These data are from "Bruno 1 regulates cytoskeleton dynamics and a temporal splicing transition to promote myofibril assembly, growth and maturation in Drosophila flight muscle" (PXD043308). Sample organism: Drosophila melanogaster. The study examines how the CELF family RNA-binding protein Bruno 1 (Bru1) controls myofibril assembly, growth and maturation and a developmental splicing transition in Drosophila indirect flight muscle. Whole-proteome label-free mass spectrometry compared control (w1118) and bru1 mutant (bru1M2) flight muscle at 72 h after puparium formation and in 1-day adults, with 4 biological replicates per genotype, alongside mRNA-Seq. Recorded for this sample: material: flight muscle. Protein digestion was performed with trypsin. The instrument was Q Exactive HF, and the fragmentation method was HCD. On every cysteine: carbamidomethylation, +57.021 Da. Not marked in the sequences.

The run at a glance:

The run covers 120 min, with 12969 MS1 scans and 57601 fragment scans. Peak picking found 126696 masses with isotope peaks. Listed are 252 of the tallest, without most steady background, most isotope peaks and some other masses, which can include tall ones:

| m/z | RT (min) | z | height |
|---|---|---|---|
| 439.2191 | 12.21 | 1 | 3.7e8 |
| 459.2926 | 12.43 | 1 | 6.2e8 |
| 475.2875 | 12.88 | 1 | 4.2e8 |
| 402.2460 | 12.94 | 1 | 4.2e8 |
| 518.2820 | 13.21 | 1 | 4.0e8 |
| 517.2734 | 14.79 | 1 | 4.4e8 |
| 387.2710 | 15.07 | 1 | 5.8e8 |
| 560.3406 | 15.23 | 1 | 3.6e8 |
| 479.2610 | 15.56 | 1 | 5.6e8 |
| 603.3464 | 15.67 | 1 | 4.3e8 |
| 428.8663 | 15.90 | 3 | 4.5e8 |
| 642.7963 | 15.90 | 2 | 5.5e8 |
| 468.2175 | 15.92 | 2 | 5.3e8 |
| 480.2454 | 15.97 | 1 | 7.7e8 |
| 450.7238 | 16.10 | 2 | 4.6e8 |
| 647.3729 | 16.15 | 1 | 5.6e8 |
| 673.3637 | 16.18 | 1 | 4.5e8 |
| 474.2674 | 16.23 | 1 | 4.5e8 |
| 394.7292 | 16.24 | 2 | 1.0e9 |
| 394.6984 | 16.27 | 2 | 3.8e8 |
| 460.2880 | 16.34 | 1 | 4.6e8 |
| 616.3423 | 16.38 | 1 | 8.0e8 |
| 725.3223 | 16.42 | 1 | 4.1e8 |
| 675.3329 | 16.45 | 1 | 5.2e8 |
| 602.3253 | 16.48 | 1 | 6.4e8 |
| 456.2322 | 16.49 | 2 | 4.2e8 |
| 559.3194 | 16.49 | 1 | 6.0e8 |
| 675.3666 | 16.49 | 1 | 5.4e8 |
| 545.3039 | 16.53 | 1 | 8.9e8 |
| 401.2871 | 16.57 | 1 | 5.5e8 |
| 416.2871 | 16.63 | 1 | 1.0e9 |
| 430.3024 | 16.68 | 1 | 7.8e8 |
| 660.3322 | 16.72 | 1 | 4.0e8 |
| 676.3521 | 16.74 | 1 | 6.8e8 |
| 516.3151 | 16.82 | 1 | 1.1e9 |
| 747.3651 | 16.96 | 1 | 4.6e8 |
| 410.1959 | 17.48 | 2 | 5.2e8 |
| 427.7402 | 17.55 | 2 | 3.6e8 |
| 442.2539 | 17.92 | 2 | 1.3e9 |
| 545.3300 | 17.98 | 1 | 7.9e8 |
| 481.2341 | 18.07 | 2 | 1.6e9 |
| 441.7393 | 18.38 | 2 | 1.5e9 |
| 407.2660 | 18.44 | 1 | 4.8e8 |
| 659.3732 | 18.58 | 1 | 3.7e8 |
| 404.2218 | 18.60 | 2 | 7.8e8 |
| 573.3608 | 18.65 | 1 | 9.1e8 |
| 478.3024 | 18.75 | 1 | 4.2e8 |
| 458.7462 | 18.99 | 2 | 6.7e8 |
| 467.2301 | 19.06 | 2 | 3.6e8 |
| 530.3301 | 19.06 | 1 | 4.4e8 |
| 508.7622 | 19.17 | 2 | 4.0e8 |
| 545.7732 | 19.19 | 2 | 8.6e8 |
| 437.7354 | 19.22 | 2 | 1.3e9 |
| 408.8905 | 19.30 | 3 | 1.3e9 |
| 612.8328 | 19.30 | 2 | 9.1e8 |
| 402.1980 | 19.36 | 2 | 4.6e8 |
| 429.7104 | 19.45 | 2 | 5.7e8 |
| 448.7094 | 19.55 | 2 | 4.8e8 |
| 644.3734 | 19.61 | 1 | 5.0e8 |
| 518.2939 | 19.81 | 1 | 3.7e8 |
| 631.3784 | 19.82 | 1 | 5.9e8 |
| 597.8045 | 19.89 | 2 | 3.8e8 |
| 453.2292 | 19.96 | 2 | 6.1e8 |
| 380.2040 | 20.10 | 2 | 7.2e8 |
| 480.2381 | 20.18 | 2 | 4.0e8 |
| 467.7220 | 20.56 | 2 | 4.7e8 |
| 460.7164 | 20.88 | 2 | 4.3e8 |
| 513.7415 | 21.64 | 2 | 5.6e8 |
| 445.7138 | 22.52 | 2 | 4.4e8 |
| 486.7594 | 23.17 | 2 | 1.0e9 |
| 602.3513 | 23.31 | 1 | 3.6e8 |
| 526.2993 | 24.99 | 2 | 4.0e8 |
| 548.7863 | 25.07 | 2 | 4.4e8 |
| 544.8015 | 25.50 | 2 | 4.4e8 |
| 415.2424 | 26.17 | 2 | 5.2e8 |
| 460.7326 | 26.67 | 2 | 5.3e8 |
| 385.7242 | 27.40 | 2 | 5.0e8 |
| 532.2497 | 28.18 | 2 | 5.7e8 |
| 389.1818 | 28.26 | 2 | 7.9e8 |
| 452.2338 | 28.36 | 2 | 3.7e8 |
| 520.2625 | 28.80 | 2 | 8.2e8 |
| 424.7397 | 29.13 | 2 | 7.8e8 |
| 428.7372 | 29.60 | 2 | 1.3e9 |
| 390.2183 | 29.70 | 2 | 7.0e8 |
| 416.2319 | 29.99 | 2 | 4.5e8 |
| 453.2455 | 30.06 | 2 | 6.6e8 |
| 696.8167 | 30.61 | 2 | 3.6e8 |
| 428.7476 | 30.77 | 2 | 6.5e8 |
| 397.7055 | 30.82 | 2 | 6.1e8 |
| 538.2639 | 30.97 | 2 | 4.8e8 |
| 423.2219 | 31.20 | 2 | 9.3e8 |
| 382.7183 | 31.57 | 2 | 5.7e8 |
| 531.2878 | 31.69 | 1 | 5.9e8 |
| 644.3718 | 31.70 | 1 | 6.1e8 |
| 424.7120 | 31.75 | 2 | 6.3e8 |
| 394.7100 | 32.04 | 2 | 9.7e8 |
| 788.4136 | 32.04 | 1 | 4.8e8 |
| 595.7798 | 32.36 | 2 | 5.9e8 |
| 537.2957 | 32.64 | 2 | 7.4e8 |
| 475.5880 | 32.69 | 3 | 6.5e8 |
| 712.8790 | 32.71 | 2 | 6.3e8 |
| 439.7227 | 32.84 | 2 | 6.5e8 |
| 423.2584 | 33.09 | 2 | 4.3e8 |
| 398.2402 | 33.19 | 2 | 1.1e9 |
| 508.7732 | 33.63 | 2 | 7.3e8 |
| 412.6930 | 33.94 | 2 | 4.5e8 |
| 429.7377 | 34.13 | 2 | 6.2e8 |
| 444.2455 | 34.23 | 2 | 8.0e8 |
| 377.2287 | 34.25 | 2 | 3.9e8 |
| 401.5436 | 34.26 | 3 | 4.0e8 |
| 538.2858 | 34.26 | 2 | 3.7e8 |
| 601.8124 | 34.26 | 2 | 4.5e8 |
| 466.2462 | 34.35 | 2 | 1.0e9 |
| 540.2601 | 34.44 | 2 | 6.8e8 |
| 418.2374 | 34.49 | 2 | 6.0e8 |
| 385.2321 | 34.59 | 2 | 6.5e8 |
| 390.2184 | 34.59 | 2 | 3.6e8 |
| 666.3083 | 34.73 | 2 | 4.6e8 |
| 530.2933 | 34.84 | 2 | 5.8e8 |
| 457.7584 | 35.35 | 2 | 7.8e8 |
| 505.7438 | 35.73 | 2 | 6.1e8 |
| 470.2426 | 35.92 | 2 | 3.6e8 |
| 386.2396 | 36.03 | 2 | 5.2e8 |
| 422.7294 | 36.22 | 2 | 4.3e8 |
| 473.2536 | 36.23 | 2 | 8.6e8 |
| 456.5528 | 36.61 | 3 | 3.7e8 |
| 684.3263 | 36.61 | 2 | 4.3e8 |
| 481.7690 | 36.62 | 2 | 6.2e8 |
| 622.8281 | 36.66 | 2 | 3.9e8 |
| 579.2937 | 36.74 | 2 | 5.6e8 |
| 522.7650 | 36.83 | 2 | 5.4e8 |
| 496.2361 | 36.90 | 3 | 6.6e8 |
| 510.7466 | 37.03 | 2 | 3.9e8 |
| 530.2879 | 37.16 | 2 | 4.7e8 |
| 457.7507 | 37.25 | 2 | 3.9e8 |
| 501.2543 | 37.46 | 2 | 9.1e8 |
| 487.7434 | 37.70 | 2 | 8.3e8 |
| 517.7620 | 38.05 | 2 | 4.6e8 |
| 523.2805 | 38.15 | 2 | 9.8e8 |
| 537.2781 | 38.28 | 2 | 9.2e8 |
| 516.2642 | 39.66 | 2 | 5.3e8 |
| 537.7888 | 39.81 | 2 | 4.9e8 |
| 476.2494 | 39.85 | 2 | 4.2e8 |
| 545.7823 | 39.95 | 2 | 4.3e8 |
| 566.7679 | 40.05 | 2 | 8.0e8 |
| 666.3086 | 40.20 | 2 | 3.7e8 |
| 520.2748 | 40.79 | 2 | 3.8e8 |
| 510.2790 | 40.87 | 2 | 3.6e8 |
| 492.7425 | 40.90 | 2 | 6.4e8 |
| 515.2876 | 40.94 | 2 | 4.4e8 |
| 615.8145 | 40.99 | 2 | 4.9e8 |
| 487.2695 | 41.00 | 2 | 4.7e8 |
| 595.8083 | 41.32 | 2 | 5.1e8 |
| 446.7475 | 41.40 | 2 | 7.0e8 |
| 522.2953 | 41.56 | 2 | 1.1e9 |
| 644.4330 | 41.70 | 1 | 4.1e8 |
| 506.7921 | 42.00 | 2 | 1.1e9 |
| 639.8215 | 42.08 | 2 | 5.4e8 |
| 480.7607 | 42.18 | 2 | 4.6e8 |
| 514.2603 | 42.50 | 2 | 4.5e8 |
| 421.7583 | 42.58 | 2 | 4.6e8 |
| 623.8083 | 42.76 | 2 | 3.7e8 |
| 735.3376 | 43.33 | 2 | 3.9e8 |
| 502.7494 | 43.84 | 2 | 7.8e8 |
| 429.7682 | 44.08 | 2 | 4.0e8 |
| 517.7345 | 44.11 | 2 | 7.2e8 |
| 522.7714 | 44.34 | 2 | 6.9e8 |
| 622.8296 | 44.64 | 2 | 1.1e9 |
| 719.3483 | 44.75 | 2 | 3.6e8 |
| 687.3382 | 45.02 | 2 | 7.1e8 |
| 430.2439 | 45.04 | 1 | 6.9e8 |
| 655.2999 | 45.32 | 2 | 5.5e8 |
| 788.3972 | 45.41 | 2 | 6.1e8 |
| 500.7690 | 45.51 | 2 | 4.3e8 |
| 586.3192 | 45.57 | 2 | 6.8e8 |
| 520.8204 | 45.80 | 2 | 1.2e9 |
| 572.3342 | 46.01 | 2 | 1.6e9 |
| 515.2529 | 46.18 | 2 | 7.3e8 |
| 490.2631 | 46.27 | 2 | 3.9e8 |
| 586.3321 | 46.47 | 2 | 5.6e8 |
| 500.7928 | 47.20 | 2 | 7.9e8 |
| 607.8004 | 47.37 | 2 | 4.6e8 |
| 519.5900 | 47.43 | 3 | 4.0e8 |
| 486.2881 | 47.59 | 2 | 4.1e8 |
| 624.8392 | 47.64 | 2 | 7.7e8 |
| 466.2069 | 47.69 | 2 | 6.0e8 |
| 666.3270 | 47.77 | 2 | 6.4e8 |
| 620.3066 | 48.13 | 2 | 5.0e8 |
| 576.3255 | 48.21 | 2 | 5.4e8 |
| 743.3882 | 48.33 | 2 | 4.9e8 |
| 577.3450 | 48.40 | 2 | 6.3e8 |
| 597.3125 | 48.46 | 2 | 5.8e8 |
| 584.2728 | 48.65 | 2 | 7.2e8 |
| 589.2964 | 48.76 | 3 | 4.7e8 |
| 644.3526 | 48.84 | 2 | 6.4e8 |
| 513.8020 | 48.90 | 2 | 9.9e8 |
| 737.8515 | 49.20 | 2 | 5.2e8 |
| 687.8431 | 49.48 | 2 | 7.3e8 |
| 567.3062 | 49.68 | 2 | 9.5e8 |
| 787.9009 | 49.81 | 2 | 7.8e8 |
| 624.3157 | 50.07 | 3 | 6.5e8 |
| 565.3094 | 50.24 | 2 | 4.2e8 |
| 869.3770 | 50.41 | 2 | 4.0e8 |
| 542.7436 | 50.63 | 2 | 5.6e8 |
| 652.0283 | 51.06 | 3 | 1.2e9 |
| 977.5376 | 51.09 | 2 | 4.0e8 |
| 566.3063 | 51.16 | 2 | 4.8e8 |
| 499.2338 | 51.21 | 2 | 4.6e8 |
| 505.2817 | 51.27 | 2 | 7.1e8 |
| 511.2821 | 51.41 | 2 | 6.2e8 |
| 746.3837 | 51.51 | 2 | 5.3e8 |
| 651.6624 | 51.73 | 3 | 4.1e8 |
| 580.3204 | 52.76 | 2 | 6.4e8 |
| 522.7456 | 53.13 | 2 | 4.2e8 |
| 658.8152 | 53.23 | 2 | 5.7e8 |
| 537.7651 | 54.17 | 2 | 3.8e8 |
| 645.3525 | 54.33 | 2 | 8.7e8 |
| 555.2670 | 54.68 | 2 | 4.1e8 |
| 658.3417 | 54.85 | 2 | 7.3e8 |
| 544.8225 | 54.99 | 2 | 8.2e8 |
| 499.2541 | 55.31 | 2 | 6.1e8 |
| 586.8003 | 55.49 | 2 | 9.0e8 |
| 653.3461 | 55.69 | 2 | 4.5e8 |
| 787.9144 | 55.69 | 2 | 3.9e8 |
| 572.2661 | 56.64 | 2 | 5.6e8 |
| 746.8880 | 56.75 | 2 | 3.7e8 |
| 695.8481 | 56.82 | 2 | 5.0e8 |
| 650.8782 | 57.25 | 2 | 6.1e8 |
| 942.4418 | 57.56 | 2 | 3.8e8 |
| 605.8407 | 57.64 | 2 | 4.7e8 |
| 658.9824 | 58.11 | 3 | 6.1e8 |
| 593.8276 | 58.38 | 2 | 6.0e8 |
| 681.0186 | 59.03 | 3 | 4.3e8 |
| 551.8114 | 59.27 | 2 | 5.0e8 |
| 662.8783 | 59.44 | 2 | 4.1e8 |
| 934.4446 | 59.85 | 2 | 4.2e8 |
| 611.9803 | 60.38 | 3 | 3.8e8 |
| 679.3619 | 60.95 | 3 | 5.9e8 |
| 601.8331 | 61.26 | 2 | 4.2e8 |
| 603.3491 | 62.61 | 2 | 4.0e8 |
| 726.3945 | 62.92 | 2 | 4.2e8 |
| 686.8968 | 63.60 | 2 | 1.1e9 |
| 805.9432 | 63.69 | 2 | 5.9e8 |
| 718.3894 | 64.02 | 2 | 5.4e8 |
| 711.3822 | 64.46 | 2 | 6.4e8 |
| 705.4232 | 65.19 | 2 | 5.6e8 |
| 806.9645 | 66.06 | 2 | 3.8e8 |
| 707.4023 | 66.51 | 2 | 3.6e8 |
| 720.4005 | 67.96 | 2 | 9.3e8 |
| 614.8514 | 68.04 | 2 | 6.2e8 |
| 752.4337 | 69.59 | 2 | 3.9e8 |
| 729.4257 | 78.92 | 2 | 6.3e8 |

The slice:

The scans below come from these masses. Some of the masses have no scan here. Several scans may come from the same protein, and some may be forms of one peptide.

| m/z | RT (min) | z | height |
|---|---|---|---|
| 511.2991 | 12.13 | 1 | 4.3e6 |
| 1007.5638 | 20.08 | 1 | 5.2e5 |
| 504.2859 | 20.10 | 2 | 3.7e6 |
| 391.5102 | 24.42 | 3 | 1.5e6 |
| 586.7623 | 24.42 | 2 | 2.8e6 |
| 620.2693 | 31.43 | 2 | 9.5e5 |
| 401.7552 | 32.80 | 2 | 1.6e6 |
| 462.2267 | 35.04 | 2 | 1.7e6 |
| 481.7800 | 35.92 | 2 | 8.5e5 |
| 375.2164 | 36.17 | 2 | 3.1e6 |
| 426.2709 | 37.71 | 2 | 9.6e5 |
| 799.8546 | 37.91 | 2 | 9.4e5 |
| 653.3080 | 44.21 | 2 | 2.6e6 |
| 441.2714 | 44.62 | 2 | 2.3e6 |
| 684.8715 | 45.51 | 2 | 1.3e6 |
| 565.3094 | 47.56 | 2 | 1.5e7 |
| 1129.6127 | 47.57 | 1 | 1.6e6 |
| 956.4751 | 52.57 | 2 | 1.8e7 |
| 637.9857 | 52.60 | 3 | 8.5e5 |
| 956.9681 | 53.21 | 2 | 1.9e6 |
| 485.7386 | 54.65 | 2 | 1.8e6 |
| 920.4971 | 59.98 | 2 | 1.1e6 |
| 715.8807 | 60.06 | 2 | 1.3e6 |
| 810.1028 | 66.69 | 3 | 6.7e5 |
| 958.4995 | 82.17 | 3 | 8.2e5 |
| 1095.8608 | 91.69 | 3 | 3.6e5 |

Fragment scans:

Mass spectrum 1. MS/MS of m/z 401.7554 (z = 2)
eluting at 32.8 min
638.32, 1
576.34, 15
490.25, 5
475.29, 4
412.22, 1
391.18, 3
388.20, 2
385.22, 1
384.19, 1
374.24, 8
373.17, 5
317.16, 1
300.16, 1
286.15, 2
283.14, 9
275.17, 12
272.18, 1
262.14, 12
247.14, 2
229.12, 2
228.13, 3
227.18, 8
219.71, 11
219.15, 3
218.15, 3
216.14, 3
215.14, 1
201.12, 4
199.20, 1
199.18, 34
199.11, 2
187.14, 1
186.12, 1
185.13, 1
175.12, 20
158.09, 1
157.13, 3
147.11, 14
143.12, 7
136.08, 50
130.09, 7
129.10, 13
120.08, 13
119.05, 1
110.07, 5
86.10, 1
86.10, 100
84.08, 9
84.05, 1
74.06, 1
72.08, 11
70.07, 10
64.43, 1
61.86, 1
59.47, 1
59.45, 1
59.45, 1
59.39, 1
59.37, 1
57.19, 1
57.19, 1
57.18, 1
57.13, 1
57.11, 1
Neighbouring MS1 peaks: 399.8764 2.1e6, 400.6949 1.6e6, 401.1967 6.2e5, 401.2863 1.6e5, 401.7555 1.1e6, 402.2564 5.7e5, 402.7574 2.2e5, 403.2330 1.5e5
Assigned peaks:
147.11  y_1
218.15  y_2
275.17  y_3
374.24  y_4
475.29  y_5
576.34  y_6
227.18  b_2
129.10  y_1-H2O
130.09  y_1-NH3
201.12  y_2-NH3
199.18  a_2
187.14  int. LT-CO
215.14  int. LT
228.13  int. VGA
72.08  immonium V
74.06  immonium T
84.08  immonium K-NH3
86.10  immonium L/I
Possible identities:
* LLTTVGAK (prob. 0.99)

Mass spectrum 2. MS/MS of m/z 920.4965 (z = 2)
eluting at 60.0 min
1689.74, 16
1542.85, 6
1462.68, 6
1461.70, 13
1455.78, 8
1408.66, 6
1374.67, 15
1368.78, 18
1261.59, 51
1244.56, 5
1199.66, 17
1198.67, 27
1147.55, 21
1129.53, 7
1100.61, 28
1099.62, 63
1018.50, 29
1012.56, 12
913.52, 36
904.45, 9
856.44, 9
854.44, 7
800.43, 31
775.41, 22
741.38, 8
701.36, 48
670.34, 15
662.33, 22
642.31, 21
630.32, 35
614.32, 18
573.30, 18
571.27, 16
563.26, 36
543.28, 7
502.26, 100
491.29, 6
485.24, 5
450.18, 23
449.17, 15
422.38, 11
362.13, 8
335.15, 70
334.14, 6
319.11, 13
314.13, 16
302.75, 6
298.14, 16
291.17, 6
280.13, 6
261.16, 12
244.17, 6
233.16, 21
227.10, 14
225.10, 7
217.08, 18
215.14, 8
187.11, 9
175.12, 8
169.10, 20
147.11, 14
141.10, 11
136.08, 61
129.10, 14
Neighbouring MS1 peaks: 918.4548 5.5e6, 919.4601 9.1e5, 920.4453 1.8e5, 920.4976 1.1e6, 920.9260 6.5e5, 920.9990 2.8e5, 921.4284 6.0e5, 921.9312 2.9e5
Assigned peaks:
147.11  y_1
291.17  y_3
502.26  y_5
573.30  y_6
630.32  y_7
701.36  y_8
800.43  y_9
913.52  y_10
1099.62  y_12
1198.67  y_13
1368.78  y_15
1542.85  y_17
169.10  b_2
298.14  b_3
642.31  b_7
741.38  b_8
129.10  y_1-H2O
187.11  y_2-NH3
485.24  y_5-NH3
280.13  b_3-H2O
141.10  a_2
614.32  a_7
227.10  int. PE
314.13  int. PES
571.27  int. PESSGL
Possible identities:
* APESSGLVSVLVAGAPNSGK (prob. 0.99)
Another precursor seems to contribute: DTYSLNENELVLDCR (2+), giving y_1 175.12, b_2 217.08, y_2 335.15, y_3 450.18, y_4 563.26, y_5 662.33, y_6 775.41, y_8 1018.50, y_9 1147.55, y_10 1261.59, y_11 1374.67, y_12 1461.70

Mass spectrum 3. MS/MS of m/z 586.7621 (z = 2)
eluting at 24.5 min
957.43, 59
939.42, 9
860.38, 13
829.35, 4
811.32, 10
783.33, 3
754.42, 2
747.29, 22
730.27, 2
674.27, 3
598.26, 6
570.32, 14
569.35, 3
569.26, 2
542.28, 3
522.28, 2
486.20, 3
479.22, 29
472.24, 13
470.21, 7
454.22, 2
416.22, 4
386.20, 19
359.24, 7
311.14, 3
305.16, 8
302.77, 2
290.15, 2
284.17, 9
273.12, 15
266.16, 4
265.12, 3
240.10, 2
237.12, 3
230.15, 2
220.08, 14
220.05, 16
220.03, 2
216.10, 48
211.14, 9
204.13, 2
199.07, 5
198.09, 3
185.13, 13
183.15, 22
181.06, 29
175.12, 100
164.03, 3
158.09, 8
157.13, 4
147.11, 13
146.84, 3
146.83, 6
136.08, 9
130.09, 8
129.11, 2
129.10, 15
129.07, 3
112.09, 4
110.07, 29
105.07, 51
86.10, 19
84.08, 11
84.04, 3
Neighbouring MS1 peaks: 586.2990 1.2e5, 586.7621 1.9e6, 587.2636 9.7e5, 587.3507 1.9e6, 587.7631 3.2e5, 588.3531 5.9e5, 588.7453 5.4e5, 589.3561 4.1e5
Assigned peaks:
147.11  y_1
284.17  y_2
472.24  y_4
747.29  y_6
860.38  y_7
957.43  y_8
479.22  y_8^2
216.10  b_2
129.10  y_1-H2O
130.09  y_1-NH3
266.16  y_2-H2O
454.22  y_4-H2O
569.26  y_5-H2O
730.27  y_6-NH3
939.42  y_8-H2O
470.21  y_8-H2O^2
198.09  b_2-H2O
199.07  b_2-NH3
486.20  int. PLCD
84.04  immonium Q-NH3
84.08  immonium K-NH3
86.10  immonium L/I
110.07  immonium H
Possible identities:
* SQPLCDGMHK (prob. 0.99)

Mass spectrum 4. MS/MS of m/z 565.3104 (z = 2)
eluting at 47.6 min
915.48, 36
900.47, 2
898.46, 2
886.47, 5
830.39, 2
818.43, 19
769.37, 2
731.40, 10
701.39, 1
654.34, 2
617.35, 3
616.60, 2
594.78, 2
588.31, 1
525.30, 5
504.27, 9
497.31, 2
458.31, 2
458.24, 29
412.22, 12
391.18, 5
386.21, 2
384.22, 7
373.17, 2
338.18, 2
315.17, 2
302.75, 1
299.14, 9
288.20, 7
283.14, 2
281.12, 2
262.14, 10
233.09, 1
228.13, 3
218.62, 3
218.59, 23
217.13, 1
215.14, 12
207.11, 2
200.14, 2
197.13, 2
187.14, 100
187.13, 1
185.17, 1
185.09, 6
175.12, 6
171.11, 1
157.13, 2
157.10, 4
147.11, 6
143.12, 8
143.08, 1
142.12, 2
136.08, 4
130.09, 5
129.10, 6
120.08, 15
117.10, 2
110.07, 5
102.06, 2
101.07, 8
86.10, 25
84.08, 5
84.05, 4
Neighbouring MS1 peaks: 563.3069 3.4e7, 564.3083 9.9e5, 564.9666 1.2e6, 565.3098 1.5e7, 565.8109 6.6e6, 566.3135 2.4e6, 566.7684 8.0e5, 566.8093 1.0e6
Assigned peaks:
147.11  y_1
262.14  y_2
391.18  y_3
504.27  y_4
617.35  y_5
731.40  y_6
818.43  y_7
915.48  y_8
458.24  y_8^2
215.14  b_2
129.10  y_1-H2O
130.09  y_1-NH3
373.17  y_3-H2O
197.13  b_2-H2O
187.14  a_2
157.10  int. PS-CO
185.09  int. PS
200.14  int. NL-CO
228.13  int. NL
281.12  int. PSN-H2O
299.14  int. PSN
315.17  int. SNL
412.22  int. IPSN
525.30  int. PSNLL
654.34  int. PSNLLE
84.05  immonium E-H2O
84.08  immonium K-NH3
86.10  immonium L/I
102.06  immonium E
Possible identities:
* TIPSNLLEDK (prob. 0.99)

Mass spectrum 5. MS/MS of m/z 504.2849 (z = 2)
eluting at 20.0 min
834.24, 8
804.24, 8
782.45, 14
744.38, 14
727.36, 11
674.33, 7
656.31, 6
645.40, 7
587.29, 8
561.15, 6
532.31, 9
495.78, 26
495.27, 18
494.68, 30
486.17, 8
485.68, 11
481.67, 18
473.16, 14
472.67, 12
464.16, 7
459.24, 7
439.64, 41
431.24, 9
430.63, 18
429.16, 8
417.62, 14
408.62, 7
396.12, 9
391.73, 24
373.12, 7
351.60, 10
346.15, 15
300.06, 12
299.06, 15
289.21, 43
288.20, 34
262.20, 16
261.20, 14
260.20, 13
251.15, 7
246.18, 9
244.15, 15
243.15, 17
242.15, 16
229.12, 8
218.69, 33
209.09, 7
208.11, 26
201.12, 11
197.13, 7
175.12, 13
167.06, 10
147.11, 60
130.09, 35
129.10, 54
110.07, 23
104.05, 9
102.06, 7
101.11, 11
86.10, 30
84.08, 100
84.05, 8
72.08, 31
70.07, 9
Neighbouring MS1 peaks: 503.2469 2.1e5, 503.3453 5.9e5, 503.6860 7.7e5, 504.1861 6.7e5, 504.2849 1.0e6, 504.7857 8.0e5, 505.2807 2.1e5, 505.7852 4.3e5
Assigned peaks:
147.11  y_1
246.18  y_2
532.31  y_5
645.40  y_6
782.45  y_7
391.73  y_7^2
129.10  y_1-H2O
130.09  y_1-NH3
208.11  b_2-H2O
209.09  b_2-NH3
346.15  b_3-NH3
459.24  b_4-NH3
587.29  b_5-NH3
674.33  b_6-NH3
744.38  b_7-H2O
495.78  parent-NH3^2
70.07  immonium P
72.08  immonium V
84.05  immonium Q-NH3
84.08  immonium K-NH3
86.10  immonium L/I
101.11  immonium K
110.07  immonium H
Possible identities:
* QPHIQSAVK (prob. 0.99)

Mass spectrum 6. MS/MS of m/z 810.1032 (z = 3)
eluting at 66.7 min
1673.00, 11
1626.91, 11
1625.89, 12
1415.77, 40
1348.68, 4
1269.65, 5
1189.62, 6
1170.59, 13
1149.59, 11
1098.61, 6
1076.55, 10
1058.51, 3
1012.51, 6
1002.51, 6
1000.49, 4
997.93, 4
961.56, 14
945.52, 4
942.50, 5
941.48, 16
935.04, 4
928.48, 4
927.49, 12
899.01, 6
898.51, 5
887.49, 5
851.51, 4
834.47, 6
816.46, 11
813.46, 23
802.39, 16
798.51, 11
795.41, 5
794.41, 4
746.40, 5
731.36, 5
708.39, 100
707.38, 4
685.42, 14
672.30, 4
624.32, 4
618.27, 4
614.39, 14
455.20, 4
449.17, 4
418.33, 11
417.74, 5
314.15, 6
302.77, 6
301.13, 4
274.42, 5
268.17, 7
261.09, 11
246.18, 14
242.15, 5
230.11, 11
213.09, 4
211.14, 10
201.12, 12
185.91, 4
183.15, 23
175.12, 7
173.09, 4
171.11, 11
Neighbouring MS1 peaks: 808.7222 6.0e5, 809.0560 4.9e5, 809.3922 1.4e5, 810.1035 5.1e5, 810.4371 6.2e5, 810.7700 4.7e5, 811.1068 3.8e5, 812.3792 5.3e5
Assigned peaks:
246.18  y_2
614.39  y_6
685.42  y_7
798.51  y_8
1415.77  y_13
708.39  y_13^2
813.46  y_15^2
898.51  y_17^2
201.12  b_2
314.15  b_3-H2O
672.30  b_7-H2O
1149.59  b_12-H2O
171.11  int. GL
173.09  int. TA
183.15  int. LP-CO
211.14  int. LP
230.11  int. TAG
242.15  int. AGL
261.09  int. ME
268.17  int. GLP
301.13  int. YH
449.17  int. SMET
455.20  int. PGYH
618.27  int. PGYHY
899.01  y_17^2 M+1
Possible identities:
* ISMETAGLPIPGYHYIAPSAIVK (prob. 0.90)

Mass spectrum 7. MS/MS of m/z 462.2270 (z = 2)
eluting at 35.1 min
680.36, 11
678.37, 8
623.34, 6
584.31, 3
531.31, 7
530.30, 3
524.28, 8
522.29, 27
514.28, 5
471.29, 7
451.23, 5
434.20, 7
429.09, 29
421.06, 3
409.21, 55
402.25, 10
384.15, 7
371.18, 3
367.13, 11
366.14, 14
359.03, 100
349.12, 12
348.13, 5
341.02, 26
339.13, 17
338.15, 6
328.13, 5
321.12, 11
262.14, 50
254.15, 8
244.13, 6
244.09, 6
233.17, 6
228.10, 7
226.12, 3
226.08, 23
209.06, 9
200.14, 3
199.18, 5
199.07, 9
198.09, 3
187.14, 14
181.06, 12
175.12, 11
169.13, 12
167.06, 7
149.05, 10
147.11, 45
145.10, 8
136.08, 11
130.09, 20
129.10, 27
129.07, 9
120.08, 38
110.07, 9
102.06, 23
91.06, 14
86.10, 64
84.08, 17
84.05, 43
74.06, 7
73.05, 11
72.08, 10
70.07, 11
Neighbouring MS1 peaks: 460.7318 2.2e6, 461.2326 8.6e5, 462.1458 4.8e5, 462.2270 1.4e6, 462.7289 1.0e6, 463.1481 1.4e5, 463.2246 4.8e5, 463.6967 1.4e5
Assigned peaks:
147.11  y_1
262.14  y_2
409.21  y_3
522.29  y_4
623.34  y_5
680.36  y_6
244.09  b_2
129.10  y_1-H2O
130.09  y_1-NH3
244.13  y_2-H2O
226.08  b_2-H2O
384.15  b_4-H2O
102.06  a_1
74.06  immonium T
84.05  immonium E-H2O
84.08  immonium K-NH3
86.10  immonium L/I
120.08  immonium F
Possible identities:
* ENGTIFDK (prob. 0.99)

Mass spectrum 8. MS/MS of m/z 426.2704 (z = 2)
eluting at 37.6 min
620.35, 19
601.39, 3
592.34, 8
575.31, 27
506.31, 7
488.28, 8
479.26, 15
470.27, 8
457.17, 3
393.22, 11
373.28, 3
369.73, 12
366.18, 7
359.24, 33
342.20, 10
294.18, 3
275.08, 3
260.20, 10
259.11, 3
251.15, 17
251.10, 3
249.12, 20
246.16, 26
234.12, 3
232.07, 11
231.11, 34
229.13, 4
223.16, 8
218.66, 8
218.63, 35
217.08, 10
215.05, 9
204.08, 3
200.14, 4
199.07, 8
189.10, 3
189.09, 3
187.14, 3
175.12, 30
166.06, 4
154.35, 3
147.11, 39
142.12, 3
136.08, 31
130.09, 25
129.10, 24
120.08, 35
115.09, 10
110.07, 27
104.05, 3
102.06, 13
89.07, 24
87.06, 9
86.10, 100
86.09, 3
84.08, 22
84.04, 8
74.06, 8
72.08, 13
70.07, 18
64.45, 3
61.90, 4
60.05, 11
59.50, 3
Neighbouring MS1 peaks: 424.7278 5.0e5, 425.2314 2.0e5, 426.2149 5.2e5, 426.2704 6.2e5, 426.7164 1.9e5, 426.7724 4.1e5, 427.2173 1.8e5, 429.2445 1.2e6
Assigned peaks:
147.11  y_1
260.20  y_2
373.28  y_3
601.39  y_5
369.73  y_6^2
251.15  b_2
366.18  b_3
479.26  b_4
592.34  b_5
129.10  y_1-H2O
130.09  y_1-NH3
223.16  a_2
342.20  int. DIL
84.08  immonium K-NH3
86.10  immonium L/I
110.07  immonium H
Possible identities:
* LHDILIK (prob. 0.99)

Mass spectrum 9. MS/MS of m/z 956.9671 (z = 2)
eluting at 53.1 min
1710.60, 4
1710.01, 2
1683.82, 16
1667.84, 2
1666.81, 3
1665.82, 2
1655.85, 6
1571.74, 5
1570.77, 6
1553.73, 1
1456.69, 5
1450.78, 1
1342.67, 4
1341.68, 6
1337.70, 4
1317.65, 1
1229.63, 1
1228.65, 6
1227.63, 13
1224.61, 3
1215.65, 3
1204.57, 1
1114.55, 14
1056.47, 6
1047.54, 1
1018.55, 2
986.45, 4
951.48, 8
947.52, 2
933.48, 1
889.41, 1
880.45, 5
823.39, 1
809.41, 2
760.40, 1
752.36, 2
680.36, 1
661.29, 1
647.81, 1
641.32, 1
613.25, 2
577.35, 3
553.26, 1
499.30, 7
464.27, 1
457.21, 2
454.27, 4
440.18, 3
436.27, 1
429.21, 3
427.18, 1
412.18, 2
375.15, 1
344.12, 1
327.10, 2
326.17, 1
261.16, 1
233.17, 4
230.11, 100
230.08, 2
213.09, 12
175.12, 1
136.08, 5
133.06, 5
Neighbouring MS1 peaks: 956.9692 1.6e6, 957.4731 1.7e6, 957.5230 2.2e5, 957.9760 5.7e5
Assigned peaks:
133.06  y_1
230.11  y_2
454.27  b_4
680.36  b_6
809.41  b_7
880.45  b_8
951.48  b_9
1114.55  b_10
1227.63  b_11
1341.68  b_12
1456.69  b_13
1683.82  b_16
213.09  y_2-NH3
326.17  y_3-NH3
1553.73  b_15-NH3
1665.82  b_16-H2O
1666.81  b_16-NH3
230.08  int. NN[+0.9840]
344.12  int. NN[+0.9840]GG
661.29  int. PEEAAY
136.08  immonium Y
Possible identities:
* KPIDPEEAAYINN[+0.9840]GGIPN (prob. 0.90)
* KPIDPEEAAYIN[+0.9840]NGGIPN (prob. 0.05)
Same sequence; the site is what is uncertain.

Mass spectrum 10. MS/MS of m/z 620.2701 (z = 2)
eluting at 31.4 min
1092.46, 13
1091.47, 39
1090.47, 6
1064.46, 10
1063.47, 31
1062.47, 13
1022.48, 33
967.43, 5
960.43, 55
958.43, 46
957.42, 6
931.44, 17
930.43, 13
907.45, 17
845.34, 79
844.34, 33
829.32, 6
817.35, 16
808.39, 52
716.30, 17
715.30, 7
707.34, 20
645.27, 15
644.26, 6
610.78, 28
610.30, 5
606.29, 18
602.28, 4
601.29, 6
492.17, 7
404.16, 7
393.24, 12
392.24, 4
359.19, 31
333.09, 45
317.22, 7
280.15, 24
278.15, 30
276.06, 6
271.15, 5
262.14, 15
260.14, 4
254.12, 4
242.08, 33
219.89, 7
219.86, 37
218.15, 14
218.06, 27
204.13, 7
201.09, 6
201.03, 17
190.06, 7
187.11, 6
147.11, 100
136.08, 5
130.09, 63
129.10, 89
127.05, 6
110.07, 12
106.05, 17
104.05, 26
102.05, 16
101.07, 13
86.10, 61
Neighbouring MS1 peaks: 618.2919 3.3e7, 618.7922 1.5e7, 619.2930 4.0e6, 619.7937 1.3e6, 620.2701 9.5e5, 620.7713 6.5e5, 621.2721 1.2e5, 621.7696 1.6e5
Assigned peaks:
147.11  y_1
218.15  y_2
317.22  y_3
606.29  y_5
707.34  y_6
808.39  y_7
907.45  y_8
1022.48  y_9
218.06  b_2
333.09  b_3
129.10  y_1-H2O
130.09  y_1-NH3
190.06  a_2
492.17  int. TTCE
102.05  immonium E
Possible identities:
* GCDVTTCEVAK (prob. 0.99)

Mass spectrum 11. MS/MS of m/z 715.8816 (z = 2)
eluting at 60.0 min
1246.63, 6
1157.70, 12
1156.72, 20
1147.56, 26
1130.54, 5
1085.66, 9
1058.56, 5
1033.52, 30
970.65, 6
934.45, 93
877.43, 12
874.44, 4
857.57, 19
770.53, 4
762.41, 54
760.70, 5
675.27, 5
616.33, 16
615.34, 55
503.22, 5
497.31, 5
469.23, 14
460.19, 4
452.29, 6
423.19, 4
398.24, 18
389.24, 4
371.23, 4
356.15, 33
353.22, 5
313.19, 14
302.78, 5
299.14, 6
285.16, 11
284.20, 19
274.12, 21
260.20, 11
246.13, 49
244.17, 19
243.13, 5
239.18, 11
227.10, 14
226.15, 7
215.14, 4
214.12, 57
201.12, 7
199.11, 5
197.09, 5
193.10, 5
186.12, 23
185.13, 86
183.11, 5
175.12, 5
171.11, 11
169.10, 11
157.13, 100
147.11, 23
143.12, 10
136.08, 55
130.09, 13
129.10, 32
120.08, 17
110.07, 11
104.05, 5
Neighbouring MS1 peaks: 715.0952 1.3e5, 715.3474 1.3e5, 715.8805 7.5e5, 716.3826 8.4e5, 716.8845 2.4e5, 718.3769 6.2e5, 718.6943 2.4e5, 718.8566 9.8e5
Assigned peaks:
147.11  y_1
260.20  y_2
389.24  y_3
615.34  y_5
762.41  y_6
877.43  y_7
934.45  y_8
1033.52  y_9
1147.56  y_10
1246.63  y_11
185.13  b_2
284.20  b_3
398.24  b_4
497.31  b_5
129.10  y_1-H2O
130.09  y_1-NH3
371.23  y_3-H2O
1130.54  y_10-NH3
157.13  a_2
186.12  int. VN-CO
199.11  int. PE-CO
214.12  int. VN
215.14  int. EI-CO
227.10  int. PE
243.13  int. EI
313.19  int. VNV
356.15  int. PEE
469.23  int. PEEI
503.22  int. FPEE
120.08  immonium F
Possible identities:
* AIVNVGDFPEEIK (prob. 0.99)

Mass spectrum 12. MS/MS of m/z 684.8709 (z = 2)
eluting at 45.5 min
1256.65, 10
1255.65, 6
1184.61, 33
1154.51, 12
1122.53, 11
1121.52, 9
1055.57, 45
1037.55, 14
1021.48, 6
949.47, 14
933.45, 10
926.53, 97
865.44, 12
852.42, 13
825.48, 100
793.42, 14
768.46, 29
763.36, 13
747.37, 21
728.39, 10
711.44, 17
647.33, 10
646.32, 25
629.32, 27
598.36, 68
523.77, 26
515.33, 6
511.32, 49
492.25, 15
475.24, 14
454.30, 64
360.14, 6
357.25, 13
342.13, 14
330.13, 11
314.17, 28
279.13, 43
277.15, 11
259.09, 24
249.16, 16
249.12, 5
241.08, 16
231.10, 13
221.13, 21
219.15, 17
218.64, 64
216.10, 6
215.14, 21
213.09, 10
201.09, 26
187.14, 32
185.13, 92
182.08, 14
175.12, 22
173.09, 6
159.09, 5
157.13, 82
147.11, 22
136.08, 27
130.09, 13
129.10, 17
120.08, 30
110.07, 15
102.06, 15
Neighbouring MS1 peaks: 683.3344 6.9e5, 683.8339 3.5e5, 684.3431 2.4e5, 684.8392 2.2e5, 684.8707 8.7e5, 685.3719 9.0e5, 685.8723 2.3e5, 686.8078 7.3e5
Assigned peaks:
147.11  y_1
357.25  y_3
454.30  y_4
511.32  y_5
598.36  y_6
711.44  y_7
768.46  y_8
825.48  y_9
926.53  y_10
1055.57  y_11
1184.61  y_12
1255.65  y_13
185.13  b_2
314.17  b_3
129.10  y_1-H2O
130.09  y_1-NH3
157.13  a_2
173.09  int. AE-CO
201.09  int. AE
213.09  int. ET-H2O
216.10  int. TGG
231.10  int. ET
241.08  int. EE-H2O
259.09  int. EE
330.13  int. AEE
342.13  int. EET-H2O
360.14  int. EET
102.06  immonium E
Possible identities:
* LAEETGGLSGPPLK (prob. 0.99)

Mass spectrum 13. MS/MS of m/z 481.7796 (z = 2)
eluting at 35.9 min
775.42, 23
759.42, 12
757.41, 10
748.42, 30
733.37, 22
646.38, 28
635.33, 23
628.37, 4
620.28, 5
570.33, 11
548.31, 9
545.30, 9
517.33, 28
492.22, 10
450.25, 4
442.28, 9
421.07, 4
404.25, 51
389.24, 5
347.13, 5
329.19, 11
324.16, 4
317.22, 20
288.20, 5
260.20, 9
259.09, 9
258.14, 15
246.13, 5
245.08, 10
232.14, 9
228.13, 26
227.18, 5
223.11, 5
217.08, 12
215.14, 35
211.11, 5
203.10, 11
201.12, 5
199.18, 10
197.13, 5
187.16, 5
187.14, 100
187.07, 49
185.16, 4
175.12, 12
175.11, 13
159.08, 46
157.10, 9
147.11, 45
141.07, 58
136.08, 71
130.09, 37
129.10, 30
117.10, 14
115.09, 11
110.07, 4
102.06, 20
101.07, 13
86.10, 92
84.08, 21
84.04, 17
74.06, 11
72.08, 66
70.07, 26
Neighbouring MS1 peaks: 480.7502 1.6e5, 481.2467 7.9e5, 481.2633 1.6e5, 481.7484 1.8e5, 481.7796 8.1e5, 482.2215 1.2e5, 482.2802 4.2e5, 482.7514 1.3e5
Assigned peaks:
147.11  y_1
548.31  y_5
635.33  y_6
748.42  y_7
215.14  b_2
129.10  y_1-H2O
130.09  y_1-NH3
258.14  y_2-NH3
197.13  b_2-H2O
74.06  a_1
187.14  a_2
72.08  immonium V
84.04  immonium Q-NH3
84.08  immonium K-NH3
86.10  immonium L/I
101.07  immonium Q
Possible identities:
* TLLSSSVQK (prob. 0.99)

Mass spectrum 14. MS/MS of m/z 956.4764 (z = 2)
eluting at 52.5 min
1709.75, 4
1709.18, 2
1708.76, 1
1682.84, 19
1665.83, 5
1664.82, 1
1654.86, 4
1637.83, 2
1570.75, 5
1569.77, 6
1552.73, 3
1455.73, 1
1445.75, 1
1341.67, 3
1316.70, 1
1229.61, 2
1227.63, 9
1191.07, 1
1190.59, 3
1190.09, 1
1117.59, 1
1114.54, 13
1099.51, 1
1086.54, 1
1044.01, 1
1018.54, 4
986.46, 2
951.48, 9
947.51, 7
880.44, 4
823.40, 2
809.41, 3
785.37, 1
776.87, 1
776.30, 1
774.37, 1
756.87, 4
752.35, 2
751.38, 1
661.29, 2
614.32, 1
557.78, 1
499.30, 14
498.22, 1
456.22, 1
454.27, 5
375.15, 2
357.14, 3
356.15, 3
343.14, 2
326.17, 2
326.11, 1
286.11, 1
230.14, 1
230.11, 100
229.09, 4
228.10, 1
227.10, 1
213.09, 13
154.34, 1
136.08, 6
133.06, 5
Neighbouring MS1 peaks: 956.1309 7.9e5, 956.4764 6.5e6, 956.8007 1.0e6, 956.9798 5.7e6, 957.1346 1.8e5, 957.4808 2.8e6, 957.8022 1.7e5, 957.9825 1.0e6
Against scan 9, this peptide measures about 0.98 Da lighter. Recurring here: scan 9's b_7, b_8, b_9, b_10, b_11, b_12, y_1 and y_2. Moved by the same mass: that scan's b_13 to 1455.73, b_16 to 1682.84.
Assigned peaks:
133.06  y_1
230.11  y_2
454.27  b_4
809.41  b_7
880.44  b_8
951.48  b_9
1114.54  b_10
557.78  b_10^2
1227.63  b_11
614.32  b_11^2
1341.67  b_12
1455.73  b_13
756.87  b_14^2
1569.77  b_15
1682.84  b_16
213.09  y_2-NH3
326.17  y_3-NH3
1552.73  b_15-NH3
776.87  b_15-NH3^2
1664.82  b_16-H2O
1665.83  b_16-NH3
227.10  int. PE
229.09  int. NN
286.11  int. NNG
343.14  int. NNGG
356.15  int. PEE
498.22  int. PEEAA
661.29  int. PEEAAY
136.08  immonium Y
Possible identities:
* KPIDPEEAAYINNGGIPN (prob. 0.99)

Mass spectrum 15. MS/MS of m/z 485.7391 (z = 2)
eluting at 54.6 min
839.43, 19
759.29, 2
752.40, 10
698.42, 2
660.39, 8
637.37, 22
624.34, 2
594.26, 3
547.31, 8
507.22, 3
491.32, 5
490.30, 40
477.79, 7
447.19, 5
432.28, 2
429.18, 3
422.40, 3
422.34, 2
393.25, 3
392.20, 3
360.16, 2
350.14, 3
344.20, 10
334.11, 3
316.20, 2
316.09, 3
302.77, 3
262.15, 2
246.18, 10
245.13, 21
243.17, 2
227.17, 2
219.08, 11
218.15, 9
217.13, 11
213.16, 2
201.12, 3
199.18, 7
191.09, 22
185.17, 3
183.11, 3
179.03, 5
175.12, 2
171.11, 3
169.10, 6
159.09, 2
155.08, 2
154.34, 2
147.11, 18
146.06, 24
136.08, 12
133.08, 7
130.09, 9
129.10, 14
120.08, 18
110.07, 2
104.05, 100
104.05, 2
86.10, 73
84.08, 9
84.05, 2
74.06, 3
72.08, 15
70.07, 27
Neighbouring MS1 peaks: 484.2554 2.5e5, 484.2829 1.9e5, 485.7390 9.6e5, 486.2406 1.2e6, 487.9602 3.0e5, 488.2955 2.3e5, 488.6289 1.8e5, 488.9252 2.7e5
Assigned peaks:
147.11  y_1
246.18  y_2
393.25  y_3
490.30  y_4
637.37  y_5
752.40  y_6
839.43  y_7
219.08  b_2
334.11  b_3
129.10  y_1-H2O
130.09  y_1-NH3
316.09  b_3-H2O
191.09  a_2
217.13  int. FP-CO
245.13  int. FP
344.20  int. PFV
350.14  int. SDF
360.16  int. DFP
392.20  int. FPF
447.19  int. SDFP
507.22  int. DFPF
70.07  immonium P
72.08  immonium V
84.08  immonium K-NH3
104.05  immonium M
120.08  immonium F
Possible identities:
* MSDFPFVK (prob. 0.99)

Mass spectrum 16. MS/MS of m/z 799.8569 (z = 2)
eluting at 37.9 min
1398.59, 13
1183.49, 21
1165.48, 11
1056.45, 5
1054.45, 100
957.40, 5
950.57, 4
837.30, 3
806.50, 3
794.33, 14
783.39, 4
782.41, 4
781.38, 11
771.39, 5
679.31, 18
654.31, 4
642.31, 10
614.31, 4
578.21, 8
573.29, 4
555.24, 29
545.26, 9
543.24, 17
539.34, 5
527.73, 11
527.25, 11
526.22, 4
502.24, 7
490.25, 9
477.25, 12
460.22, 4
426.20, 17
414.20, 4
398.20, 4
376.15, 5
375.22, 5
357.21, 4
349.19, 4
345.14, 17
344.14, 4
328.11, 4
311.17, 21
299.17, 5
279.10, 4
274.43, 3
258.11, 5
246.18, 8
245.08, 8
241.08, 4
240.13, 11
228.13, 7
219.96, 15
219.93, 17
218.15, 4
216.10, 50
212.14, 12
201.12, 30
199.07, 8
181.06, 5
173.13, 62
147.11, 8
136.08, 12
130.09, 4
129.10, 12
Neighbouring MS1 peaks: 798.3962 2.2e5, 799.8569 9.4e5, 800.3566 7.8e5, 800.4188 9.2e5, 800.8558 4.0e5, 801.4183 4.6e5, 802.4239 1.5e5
Assigned peaks:
147.11  y_1
218.15  y_2
349.19  y_3
477.25  y_4
679.31  y_6
794.33  y_7
957.40  y_8
1054.45  y_9
527.73  y_9^2
1183.49  y_10
1398.59  y_12
201.12  b_2
545.26  b_5
642.31  b_6
129.10  y_1-H2O
130.09  y_1-NH3
460.22  y_4-NH3
1165.48  y_10-H2O
398.20  b_4-H2O
527.25  b_5-H2O
173.13  a_2
614.31  a_6
216.10  int. SQ
258.11  int. QE
279.10  int. YD
345.14  int. SQE
376.15  int. PYD
578.21  int. PYDSD
136.08  immonium Y
Possible identities:
* TVSQEPYDSDQMAK (prob. 0.99)

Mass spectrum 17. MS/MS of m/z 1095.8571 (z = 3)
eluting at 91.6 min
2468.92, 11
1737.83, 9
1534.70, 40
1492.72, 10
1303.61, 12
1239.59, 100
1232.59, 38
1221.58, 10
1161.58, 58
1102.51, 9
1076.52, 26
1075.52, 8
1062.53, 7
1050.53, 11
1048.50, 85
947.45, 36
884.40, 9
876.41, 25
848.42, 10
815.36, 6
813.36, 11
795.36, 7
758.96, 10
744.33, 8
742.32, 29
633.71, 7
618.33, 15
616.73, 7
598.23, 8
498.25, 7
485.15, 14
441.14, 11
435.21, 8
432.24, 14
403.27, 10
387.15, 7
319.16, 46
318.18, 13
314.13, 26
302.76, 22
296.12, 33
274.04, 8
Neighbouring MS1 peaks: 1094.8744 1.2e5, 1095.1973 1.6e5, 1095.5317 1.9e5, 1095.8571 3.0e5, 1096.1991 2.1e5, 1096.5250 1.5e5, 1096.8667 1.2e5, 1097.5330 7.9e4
Assigned peaks:
319.16  y_3
432.24  y_4
618.33  y_5
876.41  y_7
947.45  y_8
1048.50  y_9
1161.58  y_10
1232.59  y_11
1534.70  y_27^2
848.42  b_7
1076.52  b_9
1239.59  b_10
314.13  b_3-NH3
1221.58  b_10-H2O
387.15  int. AEDA
498.25  int. PDTLA
Possible identities:
* KSDLFQEDLYPDTLAEDAAITAEEWIDGK isolated at M+2 (prob. 0.90)

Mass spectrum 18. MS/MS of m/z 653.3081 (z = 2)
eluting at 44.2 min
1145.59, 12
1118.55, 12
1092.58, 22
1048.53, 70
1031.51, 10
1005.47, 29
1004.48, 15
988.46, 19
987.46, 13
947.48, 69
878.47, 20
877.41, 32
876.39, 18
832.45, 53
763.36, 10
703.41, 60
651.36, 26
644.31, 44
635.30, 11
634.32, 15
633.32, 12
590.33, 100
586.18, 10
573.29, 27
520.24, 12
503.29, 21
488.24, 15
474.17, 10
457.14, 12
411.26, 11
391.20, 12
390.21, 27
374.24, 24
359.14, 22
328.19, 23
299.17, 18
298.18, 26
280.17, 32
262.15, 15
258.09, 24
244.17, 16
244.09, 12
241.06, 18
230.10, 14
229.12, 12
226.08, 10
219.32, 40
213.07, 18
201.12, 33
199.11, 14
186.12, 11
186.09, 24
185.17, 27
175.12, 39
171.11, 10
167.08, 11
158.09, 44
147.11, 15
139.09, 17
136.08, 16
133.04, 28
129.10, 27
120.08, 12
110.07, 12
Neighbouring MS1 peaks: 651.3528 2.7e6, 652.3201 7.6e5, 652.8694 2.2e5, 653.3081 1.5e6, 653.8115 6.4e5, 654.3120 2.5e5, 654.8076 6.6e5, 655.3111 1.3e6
Assigned peaks:
175.12  y_1
390.21  y_3
503.29  y_4
590.33  y_5
703.41  y_6
832.45  y_7
947.48  y_8
1048.53  y_9
1145.59  y_10
573.29  y_10^2
258.09  b_2
359.14  b_3
474.17  b_4
158.09  y_1-NH3
133.04  a_1
230.10  a_2
644.31  parent-H2O^2
171.11  int. PT-CO
199.11  int. PT
201.12  int. LS
Possible identities:
* CPTDELSLTNR (prob. 0.99)

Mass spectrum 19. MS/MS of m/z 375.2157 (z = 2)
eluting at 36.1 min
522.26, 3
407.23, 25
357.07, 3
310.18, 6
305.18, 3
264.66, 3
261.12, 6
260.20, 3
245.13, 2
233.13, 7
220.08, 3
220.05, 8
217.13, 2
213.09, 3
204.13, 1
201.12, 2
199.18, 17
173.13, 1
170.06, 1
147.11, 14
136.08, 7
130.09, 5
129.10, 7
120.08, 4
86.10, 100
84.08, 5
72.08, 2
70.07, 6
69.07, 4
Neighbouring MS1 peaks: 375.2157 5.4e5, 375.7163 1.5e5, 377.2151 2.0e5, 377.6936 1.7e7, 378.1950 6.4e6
Assigned peaks:
147.11  y_1
204.13  y_2
305.18  y_3
201.12  b_2
129.10  y_1-H2O
130.09  y_1-NH3
173.13  a_2
84.08  immonium K-NH3
86.10  immonium L/I
Possible identities:
* ISMLTGK (prob. 0.90)

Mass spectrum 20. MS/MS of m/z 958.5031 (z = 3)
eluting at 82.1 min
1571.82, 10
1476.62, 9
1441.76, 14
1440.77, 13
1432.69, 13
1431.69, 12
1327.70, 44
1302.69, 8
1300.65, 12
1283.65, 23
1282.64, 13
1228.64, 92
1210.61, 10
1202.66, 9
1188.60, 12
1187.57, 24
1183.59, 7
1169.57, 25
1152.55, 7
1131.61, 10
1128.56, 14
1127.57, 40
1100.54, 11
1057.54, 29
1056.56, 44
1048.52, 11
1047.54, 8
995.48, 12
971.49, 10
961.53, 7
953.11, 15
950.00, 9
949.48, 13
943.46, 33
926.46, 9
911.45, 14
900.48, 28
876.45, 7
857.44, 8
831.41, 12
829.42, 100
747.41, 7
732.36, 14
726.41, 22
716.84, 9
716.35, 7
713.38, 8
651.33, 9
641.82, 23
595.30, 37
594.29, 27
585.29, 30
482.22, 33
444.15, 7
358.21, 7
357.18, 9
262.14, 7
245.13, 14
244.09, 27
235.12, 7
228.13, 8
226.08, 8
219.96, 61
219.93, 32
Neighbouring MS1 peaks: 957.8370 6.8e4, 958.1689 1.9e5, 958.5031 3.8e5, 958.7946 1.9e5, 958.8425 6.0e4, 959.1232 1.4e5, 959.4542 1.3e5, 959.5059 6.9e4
Assigned peaks: none made
Possible identities: no confident match

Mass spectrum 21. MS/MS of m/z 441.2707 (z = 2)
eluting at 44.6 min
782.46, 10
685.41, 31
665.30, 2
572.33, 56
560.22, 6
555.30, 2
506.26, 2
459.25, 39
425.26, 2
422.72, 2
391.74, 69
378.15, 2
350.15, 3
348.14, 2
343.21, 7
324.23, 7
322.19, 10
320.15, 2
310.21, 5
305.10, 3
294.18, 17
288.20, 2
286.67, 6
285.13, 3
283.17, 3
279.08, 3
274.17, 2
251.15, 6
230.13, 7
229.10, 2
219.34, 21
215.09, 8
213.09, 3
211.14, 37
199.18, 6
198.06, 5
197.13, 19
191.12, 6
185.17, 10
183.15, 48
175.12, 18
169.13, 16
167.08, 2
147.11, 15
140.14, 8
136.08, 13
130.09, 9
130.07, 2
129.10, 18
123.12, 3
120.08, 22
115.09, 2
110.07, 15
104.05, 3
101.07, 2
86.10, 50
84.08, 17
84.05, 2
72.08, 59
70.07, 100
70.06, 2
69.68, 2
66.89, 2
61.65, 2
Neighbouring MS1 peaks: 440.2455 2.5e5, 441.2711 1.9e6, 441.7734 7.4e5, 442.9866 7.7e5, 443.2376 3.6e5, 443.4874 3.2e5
Assigned peaks:
175.12  y_1
322.19  y_2
459.25  y_3
572.33  y_4
286.67  y_4^2
685.41  y_5
343.21  y_5^2
782.46  y_6
391.74  y_6^2
197.13  b_2
310.21  b_3
555.30  y_4-NH3
169.13  a_2
183.15  int. PL-CO
211.14  int. PL
251.15  int. IH
285.13  int. HF
324.23  int. PLI
70.07  immonium P
72.08  immonium V
86.10  immonium L/I
110.07  immonium H
120.08  immonium F
Possible identities:
* VPLIHFR (prob. 0.99)

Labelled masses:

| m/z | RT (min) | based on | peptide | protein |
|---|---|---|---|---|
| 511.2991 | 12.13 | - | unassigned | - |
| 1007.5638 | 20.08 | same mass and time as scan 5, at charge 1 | QPHIQSAVK | RE40412p (Q8SYQ8) |
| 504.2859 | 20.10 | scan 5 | QPHIQSAVK | RE40412p (Q8SYQ8) |
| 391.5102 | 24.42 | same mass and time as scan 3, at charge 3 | SQPLCDGMHK | RE40412p (Q8SYQ8) |
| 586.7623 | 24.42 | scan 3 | SQPLCDGMHK | RE40412p (Q8SYQ8) |
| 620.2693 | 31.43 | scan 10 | GCDVTTCEVAK | coro |
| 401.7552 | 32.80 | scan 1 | LLTTVGAK | eIF4G1 |
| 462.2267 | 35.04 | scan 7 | ENGTIFDK | RE40412p (Q8SYQ8) |
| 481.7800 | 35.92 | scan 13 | TLLSSSVQK | eIF4G1 |
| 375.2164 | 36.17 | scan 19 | ISMLTGK | eIF4G1 |
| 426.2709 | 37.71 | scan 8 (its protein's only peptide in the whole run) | LHDILIK | ArgRS (rests on one peptide) |
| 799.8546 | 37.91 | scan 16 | TVSQEPYDSDQMAK | comt |
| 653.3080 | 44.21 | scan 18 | CPTDELSLTNR | comt |
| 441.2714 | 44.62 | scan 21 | VPLIHFR | GM12693p (B7YZH7) |
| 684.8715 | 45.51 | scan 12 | LAEETGGLSGPPLK | Dhod |
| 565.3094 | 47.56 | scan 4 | TIPSNLLEDK | RE40412p (Q8SYQ8) |
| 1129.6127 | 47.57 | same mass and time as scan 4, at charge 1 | TIPSNLLEDK | RE40412p (Q8SYQ8) |
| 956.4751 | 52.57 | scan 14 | KPIDPEEAAYINNGGIPN | GM12693p (B7YZH7) |
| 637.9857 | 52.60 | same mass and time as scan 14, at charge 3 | KPIDPEEAAYINNGGIPN | GM12693p (B7YZH7) |
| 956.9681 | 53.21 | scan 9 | KPIDPEEAAYINN[+0.9840]GGIPN (site uncertain) | GM12693p (B7YZH7) |
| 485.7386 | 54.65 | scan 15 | MSDFPFVK | comt |
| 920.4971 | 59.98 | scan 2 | APESSGLVSVLVAGAPNSGK | comt |
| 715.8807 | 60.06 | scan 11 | AIVNVGDFPEEIK | comt |
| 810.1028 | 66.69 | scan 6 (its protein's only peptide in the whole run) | ISMETAGLPIPGYHYIAPSAIVK | mub (rests on one peptide) |
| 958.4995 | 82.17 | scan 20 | unassigned | - |
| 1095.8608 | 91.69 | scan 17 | KSDLFQEDLYPDTLAEDAAITAEEWIDGK isolated at M+2 | coro |

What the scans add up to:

- Scans 1, 13 and 19: 3 peptides of Eukaryotic translation initiation factor 4G1, isoform B (eIF4G1, A8DZ29). These scans cover residues 1159-1165, 1189-1196 and 1484-1492 of its 1919 residues.
- Scans 2, 11, 15, 16 and 18: 5 peptides of Vesicle-fusing ATPase 1 (comt, P46461). These scans cover residues 10-33, 106-119, 530-549 and 559-566 of its 745 residues.
- Scans 3, 4, 5 and 7: 4 peptides of RE40412p (Dmel\CG3420, Q8SYQ8). These scans cover residues 31-40, 48-55, 78-87 and 128-136 of its 136 residues.
- Scans 9, 14 and 21: 2 peptides of GM12693p (Dmel\CG44242, B7YZH7). These scans cover residues 13-19 and 53-70 of its 70 residues.
- Scans 10 and 17: 2 peptides of Coronin (coro, A0A0B4KEJ7). These scans cover residues 323-333 and 353-381 of its 535 residues.